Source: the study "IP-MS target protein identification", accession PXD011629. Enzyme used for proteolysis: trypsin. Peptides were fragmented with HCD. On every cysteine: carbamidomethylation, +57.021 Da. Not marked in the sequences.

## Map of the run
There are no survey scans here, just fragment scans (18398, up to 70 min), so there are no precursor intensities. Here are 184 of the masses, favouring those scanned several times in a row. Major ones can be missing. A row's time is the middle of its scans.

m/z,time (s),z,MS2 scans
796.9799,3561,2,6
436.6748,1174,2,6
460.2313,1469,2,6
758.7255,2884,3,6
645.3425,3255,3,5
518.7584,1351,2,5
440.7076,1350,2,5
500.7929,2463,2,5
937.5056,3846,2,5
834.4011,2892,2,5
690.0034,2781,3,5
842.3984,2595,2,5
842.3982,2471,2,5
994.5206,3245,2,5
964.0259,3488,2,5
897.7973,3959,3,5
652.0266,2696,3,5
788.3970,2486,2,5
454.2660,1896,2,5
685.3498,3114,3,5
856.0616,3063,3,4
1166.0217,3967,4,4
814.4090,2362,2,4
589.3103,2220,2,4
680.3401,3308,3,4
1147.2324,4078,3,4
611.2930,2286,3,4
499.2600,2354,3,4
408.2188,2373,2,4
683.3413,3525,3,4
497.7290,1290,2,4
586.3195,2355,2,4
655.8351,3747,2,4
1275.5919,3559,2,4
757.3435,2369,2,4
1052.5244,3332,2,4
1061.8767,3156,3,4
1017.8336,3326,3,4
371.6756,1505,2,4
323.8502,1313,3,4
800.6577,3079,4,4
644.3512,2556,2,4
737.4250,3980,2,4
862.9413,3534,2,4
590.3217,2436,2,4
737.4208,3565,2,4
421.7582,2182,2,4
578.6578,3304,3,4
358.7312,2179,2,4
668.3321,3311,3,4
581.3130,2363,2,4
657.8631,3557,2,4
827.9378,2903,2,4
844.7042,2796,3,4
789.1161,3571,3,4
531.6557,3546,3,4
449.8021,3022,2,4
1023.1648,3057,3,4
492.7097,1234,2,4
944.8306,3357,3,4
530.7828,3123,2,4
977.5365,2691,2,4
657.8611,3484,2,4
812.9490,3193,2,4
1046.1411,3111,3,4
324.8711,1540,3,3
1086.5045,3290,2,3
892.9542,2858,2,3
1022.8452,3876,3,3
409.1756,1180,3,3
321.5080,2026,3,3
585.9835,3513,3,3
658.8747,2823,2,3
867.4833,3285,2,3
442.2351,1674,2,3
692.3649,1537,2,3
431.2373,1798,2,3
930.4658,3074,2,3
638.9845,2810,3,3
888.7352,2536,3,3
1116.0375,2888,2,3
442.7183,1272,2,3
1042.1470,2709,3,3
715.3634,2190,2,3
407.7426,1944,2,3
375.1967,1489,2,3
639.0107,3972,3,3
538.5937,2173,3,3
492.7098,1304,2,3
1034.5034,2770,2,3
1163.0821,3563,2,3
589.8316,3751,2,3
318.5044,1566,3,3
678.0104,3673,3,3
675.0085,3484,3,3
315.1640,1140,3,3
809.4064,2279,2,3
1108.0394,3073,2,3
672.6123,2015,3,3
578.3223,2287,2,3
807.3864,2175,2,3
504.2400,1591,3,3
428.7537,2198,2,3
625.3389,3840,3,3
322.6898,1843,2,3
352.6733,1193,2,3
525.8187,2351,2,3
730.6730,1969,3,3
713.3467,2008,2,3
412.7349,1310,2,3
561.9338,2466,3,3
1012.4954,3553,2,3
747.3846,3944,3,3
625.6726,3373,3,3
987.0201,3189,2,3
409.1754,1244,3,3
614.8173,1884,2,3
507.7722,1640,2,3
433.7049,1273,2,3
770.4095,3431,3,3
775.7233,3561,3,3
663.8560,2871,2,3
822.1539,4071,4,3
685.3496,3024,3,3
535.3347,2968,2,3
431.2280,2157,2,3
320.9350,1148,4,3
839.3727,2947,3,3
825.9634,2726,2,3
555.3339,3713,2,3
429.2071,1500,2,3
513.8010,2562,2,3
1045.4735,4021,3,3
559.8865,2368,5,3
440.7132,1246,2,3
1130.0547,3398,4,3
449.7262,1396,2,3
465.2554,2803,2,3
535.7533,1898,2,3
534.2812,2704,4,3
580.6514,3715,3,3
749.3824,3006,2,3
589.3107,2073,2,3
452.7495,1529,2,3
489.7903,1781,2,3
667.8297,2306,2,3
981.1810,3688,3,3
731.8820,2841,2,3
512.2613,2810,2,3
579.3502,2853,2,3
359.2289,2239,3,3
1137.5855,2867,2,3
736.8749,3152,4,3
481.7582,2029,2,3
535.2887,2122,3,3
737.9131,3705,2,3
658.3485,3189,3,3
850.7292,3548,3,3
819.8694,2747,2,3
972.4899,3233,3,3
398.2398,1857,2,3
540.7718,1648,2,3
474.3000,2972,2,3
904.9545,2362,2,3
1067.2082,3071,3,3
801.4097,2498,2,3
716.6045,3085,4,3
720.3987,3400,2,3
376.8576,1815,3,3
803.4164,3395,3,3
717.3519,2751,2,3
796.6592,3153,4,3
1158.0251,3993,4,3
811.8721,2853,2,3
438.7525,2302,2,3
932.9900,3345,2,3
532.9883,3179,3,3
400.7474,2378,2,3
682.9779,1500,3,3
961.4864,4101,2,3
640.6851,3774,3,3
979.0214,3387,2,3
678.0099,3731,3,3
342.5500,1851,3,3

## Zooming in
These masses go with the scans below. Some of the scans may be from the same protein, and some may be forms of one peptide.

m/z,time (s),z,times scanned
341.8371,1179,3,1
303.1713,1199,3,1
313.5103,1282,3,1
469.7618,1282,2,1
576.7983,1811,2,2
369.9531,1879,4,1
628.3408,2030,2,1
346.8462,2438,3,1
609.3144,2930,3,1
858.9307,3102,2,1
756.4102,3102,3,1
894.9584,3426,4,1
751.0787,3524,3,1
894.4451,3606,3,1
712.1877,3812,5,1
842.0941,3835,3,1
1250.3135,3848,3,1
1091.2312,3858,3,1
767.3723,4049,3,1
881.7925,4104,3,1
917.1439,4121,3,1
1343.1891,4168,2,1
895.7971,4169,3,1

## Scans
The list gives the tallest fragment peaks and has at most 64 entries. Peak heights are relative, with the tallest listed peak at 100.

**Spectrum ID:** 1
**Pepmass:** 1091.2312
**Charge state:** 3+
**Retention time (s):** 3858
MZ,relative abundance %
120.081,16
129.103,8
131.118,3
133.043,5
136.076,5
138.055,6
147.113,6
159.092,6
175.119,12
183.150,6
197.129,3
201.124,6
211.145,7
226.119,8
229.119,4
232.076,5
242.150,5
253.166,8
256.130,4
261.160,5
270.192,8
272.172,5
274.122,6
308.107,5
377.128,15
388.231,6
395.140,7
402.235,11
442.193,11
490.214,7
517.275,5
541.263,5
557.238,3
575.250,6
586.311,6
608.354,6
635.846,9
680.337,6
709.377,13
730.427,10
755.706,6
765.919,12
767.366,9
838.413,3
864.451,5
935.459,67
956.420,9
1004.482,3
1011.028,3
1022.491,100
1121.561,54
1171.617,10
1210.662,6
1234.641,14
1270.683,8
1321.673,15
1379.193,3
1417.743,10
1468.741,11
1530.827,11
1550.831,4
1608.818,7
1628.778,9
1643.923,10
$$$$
Fragment assignments: 175.119 [y1] | 388.231 [y3] | 517.275 [y4] | 680.337 [y5] | 767.366 [y6] | 838.413 [y7] | 935.459 [y8] | 1022.491 [y9] | 1121.561 [y10] | 1234.641 [y11] | 1321.673 [y12] | 1468.741 [y13] | 1628.778 [y14] | 270.192 [b2] | 730.427 [b6] | 1171.617 [b10] | 586.311 [b10 2+] | 1270.683 [b11] | 635.846 [b11 2+] | 1417.743 [b12] | 709.377 [b12 2+] | 1530.827 [b13] | 765.919 [b13 2+] | 1643.923 [b14] | 1004.482 [y9-H2O] | 253.166 [b2-NH3] | 1011.028 [b17-NH3 2+] | 183.150 [int. PL-CO] | 201.124 [int. LS] | 211.145 [int. PL] | 226.119 [int. PQ] | 256.130 [int. SPA] | 261.160 [int. FL] | 274.122 [int. IC] | 308.107 [int. CF] | 377.128 [int. CFS-H2O] | 395.140 [int. CFS] | 442.193 [int. PQTD] | 541.263 [int. PQTDV] | 120.081 [imm(F)] | 133.043 [imm(C(cam))] | 136.076 [imm(Y)]
Top hit: LRPLSYPQTDVFLICFSLVSPASYENVR
Estimated confidence: 99%
From: Ras-related C3 botulinum toxin substrate 2 (RAC2, P15153, Homo sapiens)

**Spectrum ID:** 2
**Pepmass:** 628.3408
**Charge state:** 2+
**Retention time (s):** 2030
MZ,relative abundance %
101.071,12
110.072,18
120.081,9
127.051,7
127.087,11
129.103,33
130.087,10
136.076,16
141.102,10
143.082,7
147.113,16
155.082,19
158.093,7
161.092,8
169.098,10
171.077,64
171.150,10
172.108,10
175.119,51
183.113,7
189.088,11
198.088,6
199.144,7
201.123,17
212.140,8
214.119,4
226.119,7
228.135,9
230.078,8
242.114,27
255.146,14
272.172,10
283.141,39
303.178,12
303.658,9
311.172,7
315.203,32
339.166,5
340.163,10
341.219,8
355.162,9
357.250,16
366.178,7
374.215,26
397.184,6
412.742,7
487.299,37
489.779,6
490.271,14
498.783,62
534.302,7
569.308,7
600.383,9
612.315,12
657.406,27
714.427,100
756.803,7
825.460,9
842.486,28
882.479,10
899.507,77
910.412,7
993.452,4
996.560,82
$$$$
Fragment assignments: 175.119 [y1] | 303.178 [y2] | 374.215 [y3] | 487.299 [y4] | 600.383 [y5] | 657.406 [y6] | 714.427 [y7] | 842.486 [y8] | 899.507 [y9] | 996.560 [y10] | 498.783 [y10 2+] | 534.302 [y11 2+] | 189.088 [b2] | 158.093 [y1-NH3] | 825.460 [y8-NH3] | 490.271 [y10-NH3 2+] | 569.308 [y12-NH3 2+] | 171.077 [b2-H2O] | 242.114 [b3-H2O] | 339.166 [b4-H2O] | 161.092 [a2] | 127.087 [int. PG-CO] | 141.102 [int. AP-CO] | 155.082 [int. PG] | 169.098 [int. AP] | 226.119 [int. APG] | 228.135 [int. GGI] | 283.141 [int. PGQ] | 340.163 [int. PGQG] | 341.219 [int. GGIL] | 397.184 [int. PGQGG] | 101.071 [imm(Q)]
Top hit: TSAPGQGGILAQR
Estimated confidence: 99%
From: Translocon-associated protein subunit beta (SSR2, P43308, Homo sapiens)

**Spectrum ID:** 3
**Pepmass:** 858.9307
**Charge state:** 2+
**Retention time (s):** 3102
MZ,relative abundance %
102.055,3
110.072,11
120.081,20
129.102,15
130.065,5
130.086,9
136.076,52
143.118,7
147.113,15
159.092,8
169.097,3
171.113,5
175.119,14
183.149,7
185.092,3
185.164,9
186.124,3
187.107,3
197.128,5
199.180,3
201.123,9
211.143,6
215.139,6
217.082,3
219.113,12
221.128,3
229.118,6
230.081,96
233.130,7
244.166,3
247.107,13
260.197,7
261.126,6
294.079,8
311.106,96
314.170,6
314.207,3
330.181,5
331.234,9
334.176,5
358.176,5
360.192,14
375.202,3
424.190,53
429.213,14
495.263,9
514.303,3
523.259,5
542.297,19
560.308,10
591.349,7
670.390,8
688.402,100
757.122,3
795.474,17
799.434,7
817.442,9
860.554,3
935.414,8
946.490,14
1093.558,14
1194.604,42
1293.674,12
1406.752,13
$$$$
Fragment assignments: 147.113 [y1] | 260.197 [y2] | 331.234 [y3] | 591.349 [y5] | 688.402 [y6] | 817.442 [y7] | 946.490 [y8] | 1093.558 [y9] | 1194.604 [y10] | 1293.674 [y11] | 1406.752 [y12] | 311.106 [b2] | 424.190 [b3] | 523.259 [b4] | 129.102 [y1-H2O] | 130.086 [y1-NH3] | 314.207 [y3-NH3] | 799.434 [y7-H2O] | 247.107 [b2-CH4SO] | 360.192 [b3-CH4SO] | 560.308 [b5-CH4SO] | 495.263 [a4] | 201.123 [int. VT] | 233.130 [int. M[Oxidation]L-CO] | 261.126 [int. M[Oxidation]L] | 358.176 [int. PPY] | 429.213 [int. PPYA] | 542.297 [int. PPYAI] | 102.055 [imm(E)] | 120.081 [imm(F)] | 136.076 [imm(Y)]
Top hit: YM[Oxidation]LVTFEEPPYAIK
Estimated confidence: 99%
From: Integrator complex subunit 6 (INTS6, Q9UL03, Homo sapiens)

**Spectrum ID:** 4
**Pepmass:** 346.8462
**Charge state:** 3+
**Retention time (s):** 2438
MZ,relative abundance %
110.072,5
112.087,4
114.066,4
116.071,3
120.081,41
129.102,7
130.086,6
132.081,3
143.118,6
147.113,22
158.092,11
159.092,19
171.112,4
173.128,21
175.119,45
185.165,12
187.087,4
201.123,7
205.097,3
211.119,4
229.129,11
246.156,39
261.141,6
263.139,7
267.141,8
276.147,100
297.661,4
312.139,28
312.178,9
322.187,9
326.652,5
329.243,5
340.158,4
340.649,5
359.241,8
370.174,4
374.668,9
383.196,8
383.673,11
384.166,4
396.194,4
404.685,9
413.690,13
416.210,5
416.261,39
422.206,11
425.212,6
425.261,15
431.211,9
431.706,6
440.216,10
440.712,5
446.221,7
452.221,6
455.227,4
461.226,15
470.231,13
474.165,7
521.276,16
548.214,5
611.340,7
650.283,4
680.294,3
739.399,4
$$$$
Fragment assignments: 175.119 [y1] | 359.241 [y3] | 416.261 [y4] | 680.294 [b7] | 158.092 [y1-NH3] | 112.087 [imm(R-NH3)] | 120.081 [imm(F)]
Top hit: FDSSVSGAIR
Estimated confidence: 75%
Competing matches: KGCFEGALR with an M+1 precursor (10%); FDSSVSGIAR (5%)
From: Uncharacterized protein (ZEAMMB73_Zm00001d024902, K7TIY2, Zea mays), if the peptide is right

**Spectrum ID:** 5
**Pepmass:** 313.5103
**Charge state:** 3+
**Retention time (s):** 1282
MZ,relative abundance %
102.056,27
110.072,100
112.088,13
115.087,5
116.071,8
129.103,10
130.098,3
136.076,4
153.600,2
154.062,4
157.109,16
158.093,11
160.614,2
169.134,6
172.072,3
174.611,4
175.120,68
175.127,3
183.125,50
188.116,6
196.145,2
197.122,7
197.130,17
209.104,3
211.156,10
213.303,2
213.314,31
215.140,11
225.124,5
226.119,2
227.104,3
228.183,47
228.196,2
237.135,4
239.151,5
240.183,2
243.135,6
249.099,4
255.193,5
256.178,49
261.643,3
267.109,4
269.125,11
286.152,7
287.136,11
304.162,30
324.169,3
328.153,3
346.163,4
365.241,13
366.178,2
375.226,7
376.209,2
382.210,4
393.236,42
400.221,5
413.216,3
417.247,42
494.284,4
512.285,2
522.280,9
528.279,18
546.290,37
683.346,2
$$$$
Fragment assignments: 175.120 [y1] | 304.162 [y2] | 417.247 [y3] | 546.290 [y4] | 683.346 [y5] | 256.178 [b2] | 393.236 [b3] | 197.122 [b3 2+] | 522.280 [b4] | 261.643 [b4 2+] | 157.109 [y1-H2O] | 158.093 [y1-NH3] | 286.152 [y2-H2O] | 287.136 [y2-NH3] | 400.221 [y3-NH3] | 528.279 [y4-H2O] | 239.151 [b2-NH3] | 375.226 [b3-H2O] | 376.209 [b3-NH3] | 188.116 [b3-H2O 2+] | 228.183 [a2] | 365.241 [a3] | 494.284 [a4] | 215.140 [int. EL-CO] | 225.124 [int. EL-H2O] | 237.135 [int. VH] | 243.135 [int. EL] | 249.099 [int. HE-H2O] | 267.109 [int. HE] | 366.178 [int. VHE] | 102.056 [imm(E)] | 110.072 [imm(H)] | 112.088 [imm(R-NH3)]
Top hit: RVHELER
Estimated confidence: 99%
From: Dehydrogenase/reductase SDR family member 7 (DHRS7, Q9Y394, Homo sapiens)

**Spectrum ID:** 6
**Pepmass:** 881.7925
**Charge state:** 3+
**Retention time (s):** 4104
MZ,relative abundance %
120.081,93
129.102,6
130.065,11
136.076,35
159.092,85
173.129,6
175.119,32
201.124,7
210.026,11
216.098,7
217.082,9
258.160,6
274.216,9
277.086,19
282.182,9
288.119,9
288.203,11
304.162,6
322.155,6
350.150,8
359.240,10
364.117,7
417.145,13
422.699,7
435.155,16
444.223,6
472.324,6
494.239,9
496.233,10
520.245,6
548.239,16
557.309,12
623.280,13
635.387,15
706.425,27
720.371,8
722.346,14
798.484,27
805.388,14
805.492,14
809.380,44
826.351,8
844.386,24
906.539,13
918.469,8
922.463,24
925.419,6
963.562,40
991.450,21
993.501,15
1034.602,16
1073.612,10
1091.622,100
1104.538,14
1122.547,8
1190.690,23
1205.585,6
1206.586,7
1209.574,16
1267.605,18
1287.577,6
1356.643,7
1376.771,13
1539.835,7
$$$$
Fragment assignments: 175.119 [y1] | 288.203 [y2] | 359.240 [y3] | 472.324 [y4] | 635.387 [y5] | 706.425 [y6] | 805.492 [y7] | 906.539 [y8] | 963.562 [y9] | 1034.602 [y10] | 1091.622 [y11] | 1190.690 [y12] | 1376.771 [y13] | 1539.835 [y14] | 277.086 [b2] | 364.117 [b3] | 435.155 [b4] | 548.239 [b5] | 844.386 [b9] | 991.450 [b10] | 1104.538 [b11] | 1267.605 [b12] | 1073.612 [y11-H2O] | 417.145 [b4-H2O] | 520.245 [a5] | 173.129 [int. TV-CO] | 201.124 [int. TV] | 217.082 [int. ES] | 282.182 [int. ALP] | 288.119 [int. ESA] | 322.155 [int. YW-CO] | 350.150 [int. YW] | 444.223 [int. PAAGF] | 557.309 [int. PAAGFL] | 120.081 [imm(F)] | 136.076 [imm(Y)] | 159.092 [imm(W)]
Top hit: M[Oxidation]ESALPAAGFLYWVGAGTVAYLALR
Estimated confidence: 99%
From: Very-long-chain 3-oxoacyl-CoA reductase (HSD17B12, Q53GQ0, Homo sapiens)

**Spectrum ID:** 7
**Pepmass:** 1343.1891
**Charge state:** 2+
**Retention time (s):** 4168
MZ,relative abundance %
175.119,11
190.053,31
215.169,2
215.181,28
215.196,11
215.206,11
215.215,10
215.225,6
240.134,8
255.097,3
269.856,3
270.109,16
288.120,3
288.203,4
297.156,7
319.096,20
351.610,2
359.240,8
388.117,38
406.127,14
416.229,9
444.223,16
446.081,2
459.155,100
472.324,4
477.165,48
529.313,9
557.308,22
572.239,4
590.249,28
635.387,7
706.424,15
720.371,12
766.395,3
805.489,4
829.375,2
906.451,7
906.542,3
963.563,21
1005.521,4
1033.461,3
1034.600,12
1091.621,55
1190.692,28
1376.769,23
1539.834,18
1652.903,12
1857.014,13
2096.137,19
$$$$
Relative to scan 6, the neutral mass is about 42.01 Da heavier. Shared peaks include scan 6's y7, y8, y9, y10, y11, y12, y13 and y14. Moved by the same mass: scan 6's b2 to 319.096, b3 to 406.127, b4 to 477.165, b5 to 590.249, b10 to 1033.461.
Fragment assignments: 175.119 [y1] | 288.203 [y2] | 359.240 [y3] | 472.324 [y4] | 635.387 [y5] | 706.424 [y6] | 805.489 [y7] | 906.542 [y8] | 963.563 [y9] | 1034.600 [y10] | 1091.621 [y11] | 1190.692 [y12] | 1376.769 [y13] | 1539.834 [y14] | 1652.903 [y15] | 1857.014 [y17] | 2096.137 [y20] | 190.053 [b1] | 319.096 [b2] | 406.127 [b3] | 477.165 [b4] | 590.249 [b5] | 829.375 [b8] | 1033.461 [b10] | 255.097 [b2-CH4SO] | 388.117 [b3-H2O] | 459.155 [b4-H2O] | 572.239 [b5-H2O] | 240.134 [int. PAA] | 270.109 [int. ESA-H2O] | 288.120 [int. ESA] | 297.156 [int. PAAG] | 444.223 [int. PAAGF] | 557.308 [int. PAAGFL]
Top hit: [Acetyl]-M[Oxidation]ESALPAAGFLYWVGAGTVAYLALR
Estimated confidence: 99%
From: Very-long-chain 3-oxoacyl-CoA reductase (HSD17B12, Q53GQ0, Homo sapiens)

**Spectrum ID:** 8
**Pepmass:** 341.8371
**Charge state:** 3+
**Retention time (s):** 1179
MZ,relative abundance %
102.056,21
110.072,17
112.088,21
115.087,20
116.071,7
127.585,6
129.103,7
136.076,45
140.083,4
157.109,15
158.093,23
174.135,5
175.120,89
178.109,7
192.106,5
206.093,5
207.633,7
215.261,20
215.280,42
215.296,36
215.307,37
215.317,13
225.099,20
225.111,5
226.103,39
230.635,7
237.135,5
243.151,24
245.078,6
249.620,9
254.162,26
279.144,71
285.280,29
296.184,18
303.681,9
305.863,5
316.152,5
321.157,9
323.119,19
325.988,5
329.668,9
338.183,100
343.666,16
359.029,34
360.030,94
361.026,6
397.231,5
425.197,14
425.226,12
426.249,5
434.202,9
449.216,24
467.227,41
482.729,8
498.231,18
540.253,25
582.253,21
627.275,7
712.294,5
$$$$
Fragment assignments: 175.120 [y1] | 338.183 [y2] | 467.227 [y3] | 582.253 [y4] | 434.202 [y6 2+] | 157.109 [b2 2+] | 279.144 [b4 2+] | 343.666 [b5 2+] | 425.197 [b6 2+] | 158.093 [y1-NH3] | 321.157 [y2-NH3] | 449.216 [y3-H2O] | 225.111 [y3-H2O 2+] | 296.184 [b2-NH3] | 425.226 [b3-NH3] | 540.253 [b4-NH3] | 245.078 [int. ED] | 102.056 [imm(E)] | 112.088 [imm(R-NH3)] | 136.076 [imm(Y)]
Top hit: RREDEYR
Estimated confidence: 99%
From: ATP-dependent clpX-like chaperone, mitochondrial (CLPX, O76031, Homo sapiens)

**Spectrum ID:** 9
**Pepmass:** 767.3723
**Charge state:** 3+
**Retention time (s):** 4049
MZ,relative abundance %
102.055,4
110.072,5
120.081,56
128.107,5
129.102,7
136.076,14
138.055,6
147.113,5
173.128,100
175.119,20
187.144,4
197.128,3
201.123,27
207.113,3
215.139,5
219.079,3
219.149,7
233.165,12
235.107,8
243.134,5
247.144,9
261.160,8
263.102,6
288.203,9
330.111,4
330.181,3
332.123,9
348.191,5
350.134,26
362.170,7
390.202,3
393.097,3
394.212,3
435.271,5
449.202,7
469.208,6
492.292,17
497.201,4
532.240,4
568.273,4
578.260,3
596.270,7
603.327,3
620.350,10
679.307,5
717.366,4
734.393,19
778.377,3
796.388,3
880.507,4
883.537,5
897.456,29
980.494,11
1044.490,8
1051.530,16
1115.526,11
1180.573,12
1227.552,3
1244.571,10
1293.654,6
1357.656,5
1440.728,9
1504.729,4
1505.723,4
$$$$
Fragment assignments: 175.119 [y1] | 288.203 [y2] | 435.271 [y3] | 492.292 [y4] | 620.350 [y5] | 734.393 [y6] | 897.456 [y7] | 1044.490 [y8] | 1115.526 [y9] | 1244.571 [y10] | 1357.656 [y11] | 1504.729 [y12] | 201.123 [b2] | 348.191 [b3] | 796.388 [b7] | 603.327 [y5-NH3] | 717.366 [y6-NH3] | 980.494 [y8-CH4SO] | 1051.530 [y9-CH4SO] | 1180.573 [y10-CH4SO] | 1227.552 [y10-NH3] | 1293.654 [y11-CH4SO] | 1440.728 [y12-CH4SO] | 330.181 [b3-H2O] | 532.240 [b5-H2O] | 679.307 [b6-H2O] | 778.377 [b7-H2O] | 173.128 [a2] | 207.113 [int. FS-CO] | 215.139 [int. LE-CO] | 219.079 [int. AM[Oxidation]] | 219.149 [int. FV-CO] | 233.165 [int. IF-CO] | 235.107 [int. FS] | 243.134 [int. LE] | 247.144 [int. FV] | 261.160 [int. IF] | 263.102 [int. DF] | 332.123 [int. FSD-H2O] | 350.134 [int. FSD] | 362.170 [int. DFV] | 390.202 [int. FLE] | 394.212 [int. FVF] | 449.202 [int. SDFV] | 497.201 [int. FSDF] | 102.055 [imm(E)] | 120.081 [imm(F)] | 136.076 [imm(Y)] | 1505.723 [y12 M+1]
Top hit: SIFSDFVFLEAM[Oxidation]YNQGFIR
Estimated confidence: 99%
From: NADH dehydrogenase [ubiquinone] 1 alpha subcomplex subunit 10, mitochondrial (NDUFA10, O95299, Homo sapiens)

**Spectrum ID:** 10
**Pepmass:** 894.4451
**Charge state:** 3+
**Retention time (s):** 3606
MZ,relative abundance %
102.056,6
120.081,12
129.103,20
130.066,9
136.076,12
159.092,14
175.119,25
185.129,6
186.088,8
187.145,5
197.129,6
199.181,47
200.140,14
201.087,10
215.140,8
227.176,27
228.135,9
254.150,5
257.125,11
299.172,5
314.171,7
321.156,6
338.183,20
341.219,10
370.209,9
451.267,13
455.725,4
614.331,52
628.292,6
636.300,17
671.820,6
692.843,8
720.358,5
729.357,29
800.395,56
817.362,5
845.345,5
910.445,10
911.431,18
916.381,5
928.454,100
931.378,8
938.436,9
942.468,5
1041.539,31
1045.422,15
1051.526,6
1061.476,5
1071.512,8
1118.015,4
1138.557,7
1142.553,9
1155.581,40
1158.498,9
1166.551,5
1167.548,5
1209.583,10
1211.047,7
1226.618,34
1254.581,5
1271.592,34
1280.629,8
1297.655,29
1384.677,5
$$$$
Fragment assignments: 175.119 [y1] | 338.183 [y2] | 451.267 [y3] | 614.331 [y4] | 729.357 [y5] | 800.395 [y6] | 928.454 [y7] | 1041.539 [y8] | 1155.581 [y9] | 1226.618 [y10] | 1297.655 [y11] | 227.176 [b2] | 341.219 [b3] | 321.156 [y2-NH3] | 910.445 [y7-H2O] | 911.431 [y7-NH3] | 455.725 [y7-H2O 2+] | 1138.557 [y9-NH3] | 1209.583 [y10-NH3] | 1280.629 [y11-NH3] | 199.181 [a2] | 185.129 [int. IA] | 186.088 [int. AN] | 200.140 [int. LN-CO] | 201.087 [int. EA] | 228.135 [int. LN] | 257.125 [int. AAN] | 299.172 [int. ANI] | 314.171 [int. AEI] | 370.209 [int. IAAN] | 102.056 [imm(E)] | 136.076 [imm(Y)] | 159.092 [imm(W)]
Top hit: LLNNGDKWEAEIAANIQADYLYR with an M+1 precursor
Estimated confidence: 90%
From: NADH dehydrogenase [ubiquinone] iron-sulfur protein 8, mitochondrial (NDUFS8, O00217, Homo sapiens)

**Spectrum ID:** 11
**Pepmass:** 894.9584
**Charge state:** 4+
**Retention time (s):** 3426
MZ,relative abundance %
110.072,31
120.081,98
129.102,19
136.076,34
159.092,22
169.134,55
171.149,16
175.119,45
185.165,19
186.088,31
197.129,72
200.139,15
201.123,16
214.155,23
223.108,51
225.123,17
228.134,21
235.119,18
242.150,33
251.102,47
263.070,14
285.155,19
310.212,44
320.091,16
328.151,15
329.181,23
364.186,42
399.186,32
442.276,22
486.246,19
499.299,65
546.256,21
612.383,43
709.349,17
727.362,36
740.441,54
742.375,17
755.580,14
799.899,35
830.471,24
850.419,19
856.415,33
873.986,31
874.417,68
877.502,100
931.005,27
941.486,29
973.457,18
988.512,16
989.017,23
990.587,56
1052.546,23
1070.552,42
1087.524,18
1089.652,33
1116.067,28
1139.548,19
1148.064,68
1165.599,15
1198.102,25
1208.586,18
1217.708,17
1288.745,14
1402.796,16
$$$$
Fragment assignments: 175.119 [y1] | 442.276 [y4] | 499.299 [y5] | 612.383 [y6] | 740.441 [y7] | 877.502 [y8] | 990.587 [y9] | 1089.652 [y10] | 1217.708 [y11] | 1288.745 [y12] | 1402.796 [y13] | 830.471 [y16 2+] | 873.986 [y17 2+] | 931.005 [y18 2+] | 988.512 [y19 2+] | 1148.064 [y22 2+] | 242.150 [b2] | 329.181 [b3] | 727.362 [b7] | 1070.552 [b10] | 1116.067 [y22-CH4SO 2+] | 1139.548 [y22-NH3 2+] | 225.123 [b2-NH3] | 709.349 [b7-H2O] | 856.415 [b8-H2O] | 1052.546 [b10-H2O] | 214.155 [a2] | 169.134 [int. PV-CO] | 186.088 [int. NA] | 197.129 [int. PV] | 200.139 [int. LN-CO] | 201.123 [int. LS] | 228.134 [int. LN] | 263.070 [int. DM[Oxidation]] | 310.212 [int. PVL] | 320.091 [int. GDM[Oxidation]] | 328.151 [int. PTE] | 399.186 [int. PTEA] | 546.256 [int. PTEAF] | 110.072 [imm(H)] | 120.081 [imm(F)] | 989.017 [y19 2+ M+1]
Top hit: QLSPTEAFPVLVGDM[Oxidation]DNSGSLNAQVIHQLGPGLR
Estimated confidence: 99%
From: Mitochondrial import receptor subunit TOM40 homolog (TOMM40, O96008, Homo sapiens)

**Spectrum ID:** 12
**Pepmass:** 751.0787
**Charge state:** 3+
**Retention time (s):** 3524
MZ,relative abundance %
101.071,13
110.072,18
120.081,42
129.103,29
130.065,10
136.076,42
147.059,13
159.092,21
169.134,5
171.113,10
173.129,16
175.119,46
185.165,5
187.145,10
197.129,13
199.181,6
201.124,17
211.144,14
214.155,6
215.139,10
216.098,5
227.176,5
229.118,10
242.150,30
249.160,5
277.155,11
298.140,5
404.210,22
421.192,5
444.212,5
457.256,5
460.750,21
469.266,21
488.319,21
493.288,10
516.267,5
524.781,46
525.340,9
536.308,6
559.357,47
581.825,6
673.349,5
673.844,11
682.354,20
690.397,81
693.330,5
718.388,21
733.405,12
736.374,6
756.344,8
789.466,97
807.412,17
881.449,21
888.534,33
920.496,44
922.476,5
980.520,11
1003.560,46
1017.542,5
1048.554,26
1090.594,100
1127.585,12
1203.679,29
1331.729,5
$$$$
Fragment assignments: 175.119 [y1] | 488.319 [y4] | 559.357 [y5] | 690.397 [y6] | 789.466 [y7] | 888.534 [y8] | 1003.560 [y9] | 1090.594 [y10] | 1203.679 [y11] | 1331.729 [y12] | 493.288 [b4] | 736.374 [b6] | 807.412 [b7] | 404.210 [b7 2+] | 920.496 [b8] | 460.750 [b8 2+] | 1048.554 [b9] | 524.781 [b9 2+] | 682.354 [b12 2+] | 211.144 [b2-NH3] | 516.267 [b9-NH3 2+] | 673.349 [b12-H2O 2+] | 673.844 [b12-NH3 2+] | 173.129 [int. IS-CO] | 199.181 [int. LL-CO] | 201.124 [int. IS] | 214.155 [int. LQ-CO] | 227.176 [int. LL] | 242.150 [int. LQ] | 444.212 [int. QISD] | 101.071 [imm(Q)] | 110.072 [imm(H)]
Top hit: KVQHQDALQISDVVMASLLR
Estimated confidence: 99%
From: Importin subunit beta-1 (KPNB1, Q14974, Homo sapiens)

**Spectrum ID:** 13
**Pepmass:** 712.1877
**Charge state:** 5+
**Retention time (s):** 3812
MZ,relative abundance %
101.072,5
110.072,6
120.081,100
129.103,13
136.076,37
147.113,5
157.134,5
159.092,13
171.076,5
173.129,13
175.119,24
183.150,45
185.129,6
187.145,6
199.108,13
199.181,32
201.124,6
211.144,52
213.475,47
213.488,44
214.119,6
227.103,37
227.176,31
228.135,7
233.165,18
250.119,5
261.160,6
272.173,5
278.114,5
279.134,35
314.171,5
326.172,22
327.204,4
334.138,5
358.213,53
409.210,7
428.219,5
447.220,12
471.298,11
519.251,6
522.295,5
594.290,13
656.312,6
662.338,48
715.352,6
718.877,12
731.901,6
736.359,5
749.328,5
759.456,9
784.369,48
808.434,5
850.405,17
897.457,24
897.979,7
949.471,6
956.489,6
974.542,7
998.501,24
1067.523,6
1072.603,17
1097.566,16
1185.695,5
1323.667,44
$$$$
Fragment assignments: 175.119 [y1] | 519.251 [y4] | 656.312 [y5] | 784.369 [y7] | 897.457 [y8] | 998.501 [y9] | 1097.566 [y10] | 1323.667 [y12] | 662.338 [y12 2+] | 718.877 [y13 2+] | 227.176 [b2] | 1072.603 [b9] | 1185.695 [b10] | 731.901 [b12 2+] | 199.181 [a2] | 173.129 [int. SI-CO] | 183.150 [int. IP-CO] | 199.108 [int. PE-CO] | 201.124 [int. SI] | 211.144 [int. IP] | 227.103 [int. PE] | 228.135 [int. VQ] | 233.165 [int. IF-CO] | 250.119 [int. NY-CO] | 261.160 [int. IF] | 278.114 [int. NY] | 326.172 [int. PEV] | 327.204 [int. VLN] | 358.213 [int. PIF] | 471.298 [int. IPIF] | 101.072 [imm(Q)] | 110.072 [imm(H)] | 120.081 [imm(F)] | 136.076 [imm(Y)]
Top hit: LLVQDKFEVLNYTSIPIFLPEVTIGAHQTDR
Estimated confidence: 90%
From: NADH dehydrogenase [ubiquinone] 1 alpha subcomplex subunit 10, mitochondrial (NDUFA10, O95299, Homo sapiens)

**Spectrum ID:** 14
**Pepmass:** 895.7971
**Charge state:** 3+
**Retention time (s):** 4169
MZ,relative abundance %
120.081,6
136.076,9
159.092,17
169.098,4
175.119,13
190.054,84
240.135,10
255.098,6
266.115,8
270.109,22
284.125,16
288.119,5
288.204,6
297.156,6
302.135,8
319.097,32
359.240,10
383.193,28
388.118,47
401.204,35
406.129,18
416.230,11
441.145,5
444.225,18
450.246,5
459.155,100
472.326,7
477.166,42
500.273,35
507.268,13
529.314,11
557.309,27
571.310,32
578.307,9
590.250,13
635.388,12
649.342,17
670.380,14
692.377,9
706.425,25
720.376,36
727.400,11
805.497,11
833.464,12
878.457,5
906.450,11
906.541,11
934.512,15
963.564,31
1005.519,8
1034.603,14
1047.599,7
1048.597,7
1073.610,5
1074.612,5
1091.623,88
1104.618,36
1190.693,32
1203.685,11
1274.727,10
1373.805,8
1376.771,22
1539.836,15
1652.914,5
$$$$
Same neutral mass as scan 7, in a different charge state and at about the same time. Shared peaks include scan 7's y8, y9, y10, y11, y12, y13, y14 and y15.
Fragment assignments: 175.119 [y1] | 288.204 [y2] | 359.240 [y3] | 472.326 [y4] | 635.388 [y5] | 706.425 [y6] | 805.497 [y7] | 906.541 [y8] | 963.564 [y9] | 1034.603 [y10] | 1091.623 [y11] | 1190.693 [y12] | 1376.771 [y13] | 1539.836 [y14] | 1652.914 [y15] | 190.054 [b1] | 319.097 [b2] | 406.129 [b3] | 477.166 [b4] | 590.250 [b5] | 1073.610 [y11-H2O] | 255.098 [b2-CH4SO] | 388.118 [b3-H2O] | 459.155 [b4-H2O] | 169.098 [int. PA] | 240.135 [int. PAA] | 270.109 [int. ESA-H2O] | 288.119 [int. ESA] | 297.156 [int. PAAG] | 401.204 [int. ESAL] | 444.225 [int. PAAGF] | 557.309 [int. PAAGFL] | 120.081 [imm(F)] | 136.076 [imm(Y)] | 159.092 [imm(W)] | 1074.612 [y11-H2O M+1]
Top hit: [Acetyl]-M[Oxidation]ESALPAAGFLYWVGAGTVAYLALR
Estimated confidence: 99%
From: Very-long-chain 3-oxoacyl-CoA reductase (HSD17B12, Q53GQ0, Homo sapiens)

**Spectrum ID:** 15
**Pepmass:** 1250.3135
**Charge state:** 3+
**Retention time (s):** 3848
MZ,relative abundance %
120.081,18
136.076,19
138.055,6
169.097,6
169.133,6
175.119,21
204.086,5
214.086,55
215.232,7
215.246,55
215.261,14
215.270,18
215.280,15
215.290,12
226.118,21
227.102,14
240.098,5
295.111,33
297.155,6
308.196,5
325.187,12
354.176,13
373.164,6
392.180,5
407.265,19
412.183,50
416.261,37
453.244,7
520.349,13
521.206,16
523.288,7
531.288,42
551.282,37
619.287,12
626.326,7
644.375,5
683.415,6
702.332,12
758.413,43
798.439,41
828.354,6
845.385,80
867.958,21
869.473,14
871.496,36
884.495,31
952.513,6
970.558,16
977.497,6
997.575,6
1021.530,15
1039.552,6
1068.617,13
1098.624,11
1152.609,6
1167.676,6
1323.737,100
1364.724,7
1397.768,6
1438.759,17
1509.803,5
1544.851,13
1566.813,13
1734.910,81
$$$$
Fragment assignments: 175.119 [y1] | 416.261 [y3] | 531.288 [y4] | 644.375 [y5] | 758.413 [y6] | 871.496 [y7] | 970.558 [y8] | 1098.624 [y9] | 1323.737 [y11] | 1438.759 [y12] | 1509.803 [y13] | 1566.813 [y14] | 1734.910 [y16] | 867.958 [y16 2+] | 295.111 [b2] | 521.206 [b4] | 845.385 [b7] | 1364.724 [b12] | 828.354 [b7-NH3] | 169.097 [int. PA] | 226.118 [int. PQ] | 227.102 [int. PE] | 297.155 [int. PAGA] | 308.196 [int. LPP] | 325.187 [int. PNL] | 354.176 [int. PQQ] | 392.180 [int. LYD] | 407.265 [int. PPLV] | 412.183 [int. ADPQ] | 453.244 [int. PQQV] | 520.349 [int. PPLVL] | 551.282 [int. PEPNL] | 683.415 [int. PPLVLY] | 120.081 [imm(F)] | 136.076 [imm(Y)]
Top hit: FM[Oxidation]PEPNLPPLVLYDATSLPAGADPQQVINIDQIR
Estimated confidence: 99%
From: Glutamyl-tRNA(Gln) amidotransferase subunit B, mitochondrial (GATB, O75879, Homo sapiens)

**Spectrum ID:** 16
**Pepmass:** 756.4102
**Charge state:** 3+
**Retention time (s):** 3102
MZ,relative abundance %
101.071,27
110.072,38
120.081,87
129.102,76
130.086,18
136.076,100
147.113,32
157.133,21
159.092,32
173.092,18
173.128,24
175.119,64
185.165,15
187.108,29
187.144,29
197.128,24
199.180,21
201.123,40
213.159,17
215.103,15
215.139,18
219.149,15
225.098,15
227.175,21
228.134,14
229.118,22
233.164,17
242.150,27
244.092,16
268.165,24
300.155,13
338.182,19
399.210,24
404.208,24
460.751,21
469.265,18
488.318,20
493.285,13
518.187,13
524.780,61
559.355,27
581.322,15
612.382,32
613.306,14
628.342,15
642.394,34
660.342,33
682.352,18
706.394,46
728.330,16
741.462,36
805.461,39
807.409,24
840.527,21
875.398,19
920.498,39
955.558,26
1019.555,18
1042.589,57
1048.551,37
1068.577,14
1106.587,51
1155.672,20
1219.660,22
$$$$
Relative to scan 12, the neutral mass is about 15.99 Da heavier. Shared peaks include scan 12's b8, b8 2+, b9, b9 2+, b12 2+, y1, y4 and y5. Moved by the same mass: that scan's y6 to 706.394, y7 to 805.461, y9 to 1019.555, y10 to 1106.587, y11 to 1219.660.
Fragment assignments: 175.119 [y1] | 488.318 [y4] | 559.355 [y5] | 706.394 [y6] | 805.461 [y7] | 1019.555 [y9] | 1106.587 [y10] | 1219.660 [y11] | 493.285 [b4] | 807.409 [b7] | 404.208 [b7 2+] | 920.498 [b8] | 460.751 [b8 2+] | 1048.551 [b9] | 524.780 [b9 2+] | 581.322 [b10 2+] | 682.352 [b12 2+] | 642.394 [y6-CH4SO] | 741.462 [y7-CH4SO] | 840.527 [y8-CH4SO] | 955.558 [y9-CH4SO] | 1042.589 [y10-CH4SO] | 1155.672 [y11-CH4SO] | 300.155 [int. DAL] | 101.071 [imm(Q)] | 110.072 [imm(H)]
Top hit: KVQHQDALQISDVVM[Oxidation]ASLLR
Estimated confidence: 99%
From: Importin subunit beta-1 (KPNB1, Q14974, Homo sapiens)

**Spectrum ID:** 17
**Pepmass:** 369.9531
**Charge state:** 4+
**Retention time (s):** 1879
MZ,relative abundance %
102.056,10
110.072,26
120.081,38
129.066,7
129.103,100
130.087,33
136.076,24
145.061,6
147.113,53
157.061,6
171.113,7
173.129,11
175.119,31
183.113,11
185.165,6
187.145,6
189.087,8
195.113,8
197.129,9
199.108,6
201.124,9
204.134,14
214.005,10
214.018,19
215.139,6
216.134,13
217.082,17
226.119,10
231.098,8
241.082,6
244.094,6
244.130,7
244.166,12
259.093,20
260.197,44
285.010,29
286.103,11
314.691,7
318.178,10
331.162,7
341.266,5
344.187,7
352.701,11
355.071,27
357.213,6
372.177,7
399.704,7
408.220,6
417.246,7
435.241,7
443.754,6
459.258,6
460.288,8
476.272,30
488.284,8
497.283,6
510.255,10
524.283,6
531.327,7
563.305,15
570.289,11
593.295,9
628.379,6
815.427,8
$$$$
Fragment assignments: 147.113 [y1] | 260.197 [y2] | 476.272 [y4] | 563.305 [y5] | 216.134 [b2] | 331.162 [b3] | 459.258 [b4] | 344.187 [b6 2+] | 815.427 [b7] | 408.220 [b7 2+] | 129.103 [y1-H2O] | 130.087 [y1-NH3] | 199.108 [b2-NH3] | 399.704 [b7-NH3 2+] | 357.213 [int. DKL] | 102.056 [imm(E)]
Top hit: SKDKLDQVSSEIK
Estimated confidence: 99%
From: Very-long-chain 3-oxoacyl-CoA reductase (HSD17B12, Q53GQ0, Homo sapiens)

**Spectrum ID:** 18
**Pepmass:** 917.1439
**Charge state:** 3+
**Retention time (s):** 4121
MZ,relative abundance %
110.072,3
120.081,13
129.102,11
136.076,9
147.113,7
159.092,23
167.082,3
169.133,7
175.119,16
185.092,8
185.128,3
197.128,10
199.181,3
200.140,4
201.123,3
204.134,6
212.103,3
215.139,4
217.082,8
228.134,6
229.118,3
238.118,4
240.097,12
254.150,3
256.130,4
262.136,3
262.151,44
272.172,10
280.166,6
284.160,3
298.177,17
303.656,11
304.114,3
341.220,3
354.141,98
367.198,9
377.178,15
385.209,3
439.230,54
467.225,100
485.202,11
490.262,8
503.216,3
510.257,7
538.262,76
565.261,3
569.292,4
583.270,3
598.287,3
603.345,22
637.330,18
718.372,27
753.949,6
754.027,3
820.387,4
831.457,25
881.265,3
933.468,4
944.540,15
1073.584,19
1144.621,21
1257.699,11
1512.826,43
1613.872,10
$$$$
Fragment assignments: 175.119 [y1] | 262.151 [y2] | 377.178 [y3] | 490.262 [y4] | 603.345 [y5] | 718.372 [y6] | 831.457 [y7] | 944.540 [y8] | 1073.584 [y9] | 1144.621 [y10] | 1257.699 [y11] | 1512.826 [y14] | 1613.872 [y15] | 240.097 [b2] | 354.141 [b3] | 467.225 [b4] | 538.262 [b5] | 637.330 [b6] | 212.103 [a2] | 439.230 [a4] | 167.082 [int. SP-H2O] | 169.133 [int. PV-CO] | 185.092 [int. SP] | 185.128 [int. LA] | 197.128 [int. PV] | 200.140 [int. NL-CO] | 201.123 [int. VT] | 217.082 [int. SE] | 228.134 [int. NL] | 229.118 [int. LD] | 238.118 [int. PSA-H2O] | 256.130 [int. PSA] | 280.166 [int. PVT-H2O] | 284.160 [int. SPV] | 298.177 [int. PVT] | 304.114 [int. SES] | 385.209 [int. SPVT] | 569.292 [int. PSALAE]
Top hit: [Gln->pyro-Glu]-QQNLAVSESPVTPSALAELLDLLDSR
Estimated confidence: 99%
From: Glutamyl-tRNA(Gln) amidotransferase subunit B, mitochondrial (GATB, O75879, Homo sapiens)

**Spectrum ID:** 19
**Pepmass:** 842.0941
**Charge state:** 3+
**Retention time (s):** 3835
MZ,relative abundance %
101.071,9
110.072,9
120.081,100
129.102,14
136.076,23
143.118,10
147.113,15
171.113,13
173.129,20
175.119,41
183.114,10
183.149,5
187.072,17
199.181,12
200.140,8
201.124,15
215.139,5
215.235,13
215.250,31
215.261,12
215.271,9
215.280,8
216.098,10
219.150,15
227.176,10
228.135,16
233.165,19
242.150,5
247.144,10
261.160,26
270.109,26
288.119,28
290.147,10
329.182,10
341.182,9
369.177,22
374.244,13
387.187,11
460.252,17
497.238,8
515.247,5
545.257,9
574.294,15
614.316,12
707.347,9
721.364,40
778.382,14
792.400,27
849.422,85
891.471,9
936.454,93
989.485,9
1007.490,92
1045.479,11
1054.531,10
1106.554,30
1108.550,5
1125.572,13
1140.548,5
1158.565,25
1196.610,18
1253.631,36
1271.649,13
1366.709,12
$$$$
Fragment assignments: 175.119 [y1] | 290.147 [y2] | 460.252 [y4] | 574.294 [y5] | 721.364 [y6] | 792.400 [y7] | 849.422 [y8] | 936.454 [y9] | 1007.490 [y10] | 1106.554 [y11] | 1253.631 [y12] | 1366.709 [y13] | 187.072 [b2] | 288.119 [b3] | 387.187 [b4] | 515.247 [b5] | 614.316 [b6] | 1045.479 [b10] | 1158.565 [b11] | 1271.649 [b12] | 989.485 [y10-H2O] | 270.109 [b3-H2O] | 369.177 [b4-H2O] | 497.238 [b5-H2O] | 1140.548 [b11-H2O] | 143.118 [int. VA-CO] | 171.113 [int. VA] | 173.129 [int. TV-CO] | 183.114 [int. TV-H2O] | 199.181 [int. IL-CO] | 200.140 [int. VQ-CO] | 201.124 [int. TV] | 216.098 [int. TN] | 219.150 [int. FV-CO] | 227.176 [int. IL] | 228.135 [int. VQ] | 233.165 [int. LF-CO] | 247.144 [int. FV] | 261.160 [int. LF] | 329.182 [int. TVQ] | 374.244 [int. ILF] | 101.071 [imm(Q)] | 120.081 [imm(F)]
Top hit: GETVQVDTTNILFVASGAFNGLDR
Estimated confidence: 99%
From: ATP-dependent clpX-like chaperone, mitochondrial (CLPX, O76031, Homo sapiens)

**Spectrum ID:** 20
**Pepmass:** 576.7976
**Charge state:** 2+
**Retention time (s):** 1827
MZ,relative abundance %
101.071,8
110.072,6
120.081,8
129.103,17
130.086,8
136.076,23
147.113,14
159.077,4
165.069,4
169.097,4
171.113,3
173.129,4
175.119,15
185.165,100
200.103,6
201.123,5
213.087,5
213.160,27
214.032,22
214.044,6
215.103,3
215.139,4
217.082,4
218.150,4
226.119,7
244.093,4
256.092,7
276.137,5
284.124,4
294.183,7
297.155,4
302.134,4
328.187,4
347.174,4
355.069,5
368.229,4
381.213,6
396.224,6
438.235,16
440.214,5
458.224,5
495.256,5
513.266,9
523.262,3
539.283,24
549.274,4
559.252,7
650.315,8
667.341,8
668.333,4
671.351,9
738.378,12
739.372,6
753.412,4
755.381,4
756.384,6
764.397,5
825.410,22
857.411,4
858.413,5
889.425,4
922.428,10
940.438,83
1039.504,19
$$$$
Fragment assignments: 147.113 [y1] | 294.183 [y2] | 381.213 [y3] | 438.235 [y4] | 539.283 [y5] | 667.341 [y6] | 738.378 [y7] | 825.410 [y8] | 940.438 [y9] | 1039.504 [y10] | 213.160 [b2] | 328.187 [b3] | 129.103 [y1-H2O] | 130.086 [y1-NH3] | 650.315 [y6-NH3] | 922.428 [y9-H2O] | 185.165 [a2] | 159.077 [int. SA] | 200.103 [int. AQ] | 215.103 [int. VS[Formyl]] | 284.124 [int. VS[Formyl]S-H2O] | 302.134 [int. VS[Formyl]S] | 101.071 [imm(Q)] | 120.081 [imm(F)]
Top hit: IVS[Formyl]SAQTGSFK
Estimated confidence: 90%
From: ATP synthase subunit g 2, mitochondrial (ATP5MGL, Q7Z4Y8, Homo sapiens)

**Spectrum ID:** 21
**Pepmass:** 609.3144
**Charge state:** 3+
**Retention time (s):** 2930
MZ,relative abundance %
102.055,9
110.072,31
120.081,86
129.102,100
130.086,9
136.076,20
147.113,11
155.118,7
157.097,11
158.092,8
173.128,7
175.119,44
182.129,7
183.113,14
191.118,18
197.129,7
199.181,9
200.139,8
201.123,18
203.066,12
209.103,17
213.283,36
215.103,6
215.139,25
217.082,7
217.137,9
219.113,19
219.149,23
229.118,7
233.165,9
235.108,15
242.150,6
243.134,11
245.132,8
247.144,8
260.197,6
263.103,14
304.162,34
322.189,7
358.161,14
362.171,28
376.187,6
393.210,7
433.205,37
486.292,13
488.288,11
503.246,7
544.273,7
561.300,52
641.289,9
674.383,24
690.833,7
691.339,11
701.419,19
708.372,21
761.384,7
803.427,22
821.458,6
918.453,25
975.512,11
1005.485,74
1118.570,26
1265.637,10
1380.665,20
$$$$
Fragment assignments: 175.119 [y1] | 561.300 [y5] | 674.383 [y6] | 803.427 [y7] | 247.144 [b2] | 1265.637 [b11] | 158.092 [y1-NH3] | 544.273 [y5-NH3] | 393.210 [y7-H2O 2+] | 219.149 [a2] | 102.055 [imm(E)] | 120.081 [imm(F)]
Top hit: FVVNDTLFSELVEASR
Estimated confidence: 70%
From: ADP-dependent glucokinase (adpgk2, E7F6M4, Danio rerio), if the peptide is right

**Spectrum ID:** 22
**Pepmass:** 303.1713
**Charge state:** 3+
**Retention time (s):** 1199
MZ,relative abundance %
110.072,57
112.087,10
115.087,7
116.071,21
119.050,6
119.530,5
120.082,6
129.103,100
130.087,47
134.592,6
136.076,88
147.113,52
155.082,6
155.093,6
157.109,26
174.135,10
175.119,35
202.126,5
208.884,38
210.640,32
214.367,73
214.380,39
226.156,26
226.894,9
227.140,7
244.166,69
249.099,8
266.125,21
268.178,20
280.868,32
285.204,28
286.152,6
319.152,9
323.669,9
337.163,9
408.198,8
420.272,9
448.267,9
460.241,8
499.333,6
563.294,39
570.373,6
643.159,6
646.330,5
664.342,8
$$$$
Fragment assignments: 147.113 [y1] | 244.166 [y2] | 460.241 [y4] | 285.204 [b2] | 448.267 [b3] | 563.294 [b4] | 664.342 [b5] | 129.103 [y1-H2O] | 130.087 [y1-NH3] | 226.156 [y2-H2O] | 227.140 [y2-NH3] | 268.178 [b2-NH3] | 134.592 [b2-NH3 2+] | 646.330 [b5-H2O] | 323.669 [b5-H2O 2+] | 420.272 [a3] | 112.087 [imm(R-NH3)] | 136.076 [imm(Y)]
Top hit: RKYDTPK
Estimated confidence: 99%
From: Translocon-associated protein subunit beta (SSR2, P43308, Homo sapiens)

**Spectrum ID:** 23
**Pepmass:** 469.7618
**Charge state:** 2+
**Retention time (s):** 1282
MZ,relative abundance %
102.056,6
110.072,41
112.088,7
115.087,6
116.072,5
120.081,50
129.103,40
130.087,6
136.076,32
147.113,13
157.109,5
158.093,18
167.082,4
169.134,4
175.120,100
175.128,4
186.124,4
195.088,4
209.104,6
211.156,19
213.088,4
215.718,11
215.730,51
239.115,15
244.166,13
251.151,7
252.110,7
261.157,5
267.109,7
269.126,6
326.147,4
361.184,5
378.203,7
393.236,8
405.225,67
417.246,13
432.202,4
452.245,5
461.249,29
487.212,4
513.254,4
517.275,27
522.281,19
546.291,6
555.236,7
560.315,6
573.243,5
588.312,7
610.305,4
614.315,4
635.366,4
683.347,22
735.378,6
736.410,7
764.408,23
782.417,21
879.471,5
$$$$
The same neutral mass as scan 5, at another charge and at about the same time. Recurring here: scan 5's b3, b4, y1, y3, y4 and y5.
Fragment assignments: 175.120 [y1] | 417.246 [y3] | 546.291 [y4] | 683.347 [y5] | 782.417 [y6] | 393.236 [b3] | 522.281 [b4] | 635.366 [b5] | 764.408 [b6] | 157.109 [y1-H2O] | 158.093 [y1-NH3] | 736.410 [a6] | 461.249 [p-NH3 2+] | 102.056 [imm(E)] | 110.072 [imm(H)] | 112.088 [imm(R-NH3)]
Top hit: RVHELER
Estimated confidence: 99%
From: Dehydrogenase/reductase SDR family member 7 (DHRS7, Q9Y394, Homo sapiens)

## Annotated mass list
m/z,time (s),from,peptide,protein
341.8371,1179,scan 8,RREDEYR,CLPX
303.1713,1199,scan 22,RKYDTPK,SSR2
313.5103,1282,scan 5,RVHELER,DHRS7
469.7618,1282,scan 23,RVHELER,DHRS7
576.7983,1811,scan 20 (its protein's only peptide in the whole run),IVS[Formyl]SAQTGSFK,ATP5MGL (rests on one peptide)
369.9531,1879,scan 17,SKDKLDQVSSEIK,HSD17B12
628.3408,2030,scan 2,TSAPGQGGILAQR,SSR2
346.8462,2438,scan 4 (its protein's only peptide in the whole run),FDSSVSGAIR (uncertain),"Uncharacterized protein (K7TIY2), if the peptide is right (rests on one peptide)"
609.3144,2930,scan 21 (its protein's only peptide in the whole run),FVVNDTLFSELVEASR (uncertain),"adpgk2, if the peptide is right (rests on one peptide)"
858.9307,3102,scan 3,YM[Oxidation]LVTFEEPPYAIK,INTS6
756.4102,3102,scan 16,KVQHQDALQISDVVM[Oxidation]ASLLR,KPNB1
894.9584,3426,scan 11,QLSPTEAFPVLVGDM[Oxidation]DNSGSLNAQVIHQLGPGLR,TOMM40
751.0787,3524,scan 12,KVQHQDALQISDVVMASLLR,KPNB1
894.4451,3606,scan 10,LLNNGDKWEAEIAANIQADYLYR with an M+1 precursor,NDUFS8
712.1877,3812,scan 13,LLVQDKFEVLNYTSIPIFLPEVTIGAHQTDR,NDUFA10
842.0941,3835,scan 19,GETVQVDTTNILFVASGAFNGLDR,CLPX
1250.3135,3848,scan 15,FM[Oxidation]PEPNLPPLVLYDATSLPAGADPQQVINIDQIR,GATB
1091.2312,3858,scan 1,LRPLSYPQTDVFLICFSLVSPASYENVR,RAC2
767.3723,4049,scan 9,SIFSDFVFLEAM[Oxidation]YNQGFIR,NDUFA10
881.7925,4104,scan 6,M[Oxidation]ESALPAAGFLYWVGAGTVAYLALR,HSD17B12
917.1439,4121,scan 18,[Gln->pyro-Glu]-QQNLAVSESPVTPSALAELLDLLDSR,GATB
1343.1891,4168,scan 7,[Acetyl]-M[Oxidation]ESALPAAGFLYWVGAGTVAYLALR,HSD17B12
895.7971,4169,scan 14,[Acetyl]-M[Oxidation]ESALPAAGFLYWVGAGTVAYLALR,HSD17B12

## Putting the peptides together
- Scans 2 and 22: 2 peptides of Translocon-associated protein subunit beta (SSR2, P43308, Homo sapiens). These scans cover residues 125-137 and 173-179 of its 183 residues.
- Scans 6, 7, 14 and 17: 2 peptides of Very-long-chain 3-oxoacyl-CoA reductase (HSD17B12, Q53GQ0, Homo sapiens). These scans cover residues 1-25 and 83-95 of its 312 residues.
- Scans 8 and 19: 2 peptides of ATP-dependent clpX-like chaperone, mitochondrial (CLPX, O76031, Homo sapiens). These scans cover residues 230-236 and 405-428 of its 633 residues.
- Scans 9 and 13: 2 peptides of NADH dehydrogenase [ubiquinone] 1 alpha subcomplex subunit 10, mitochondrial (NDUFA10, O95299, Homo sapiens). These scans cover residues 162-180 and 296-326 of its 355 residues.
- Scans 15 and 18: 2 peptides of Glutamyl-tRNA(Gln) amidotransferase subunit B, mitochondrial (GATB, O75879, Homo sapiens). These scans cover residues 337-370 and 436-461 of its 557 residues.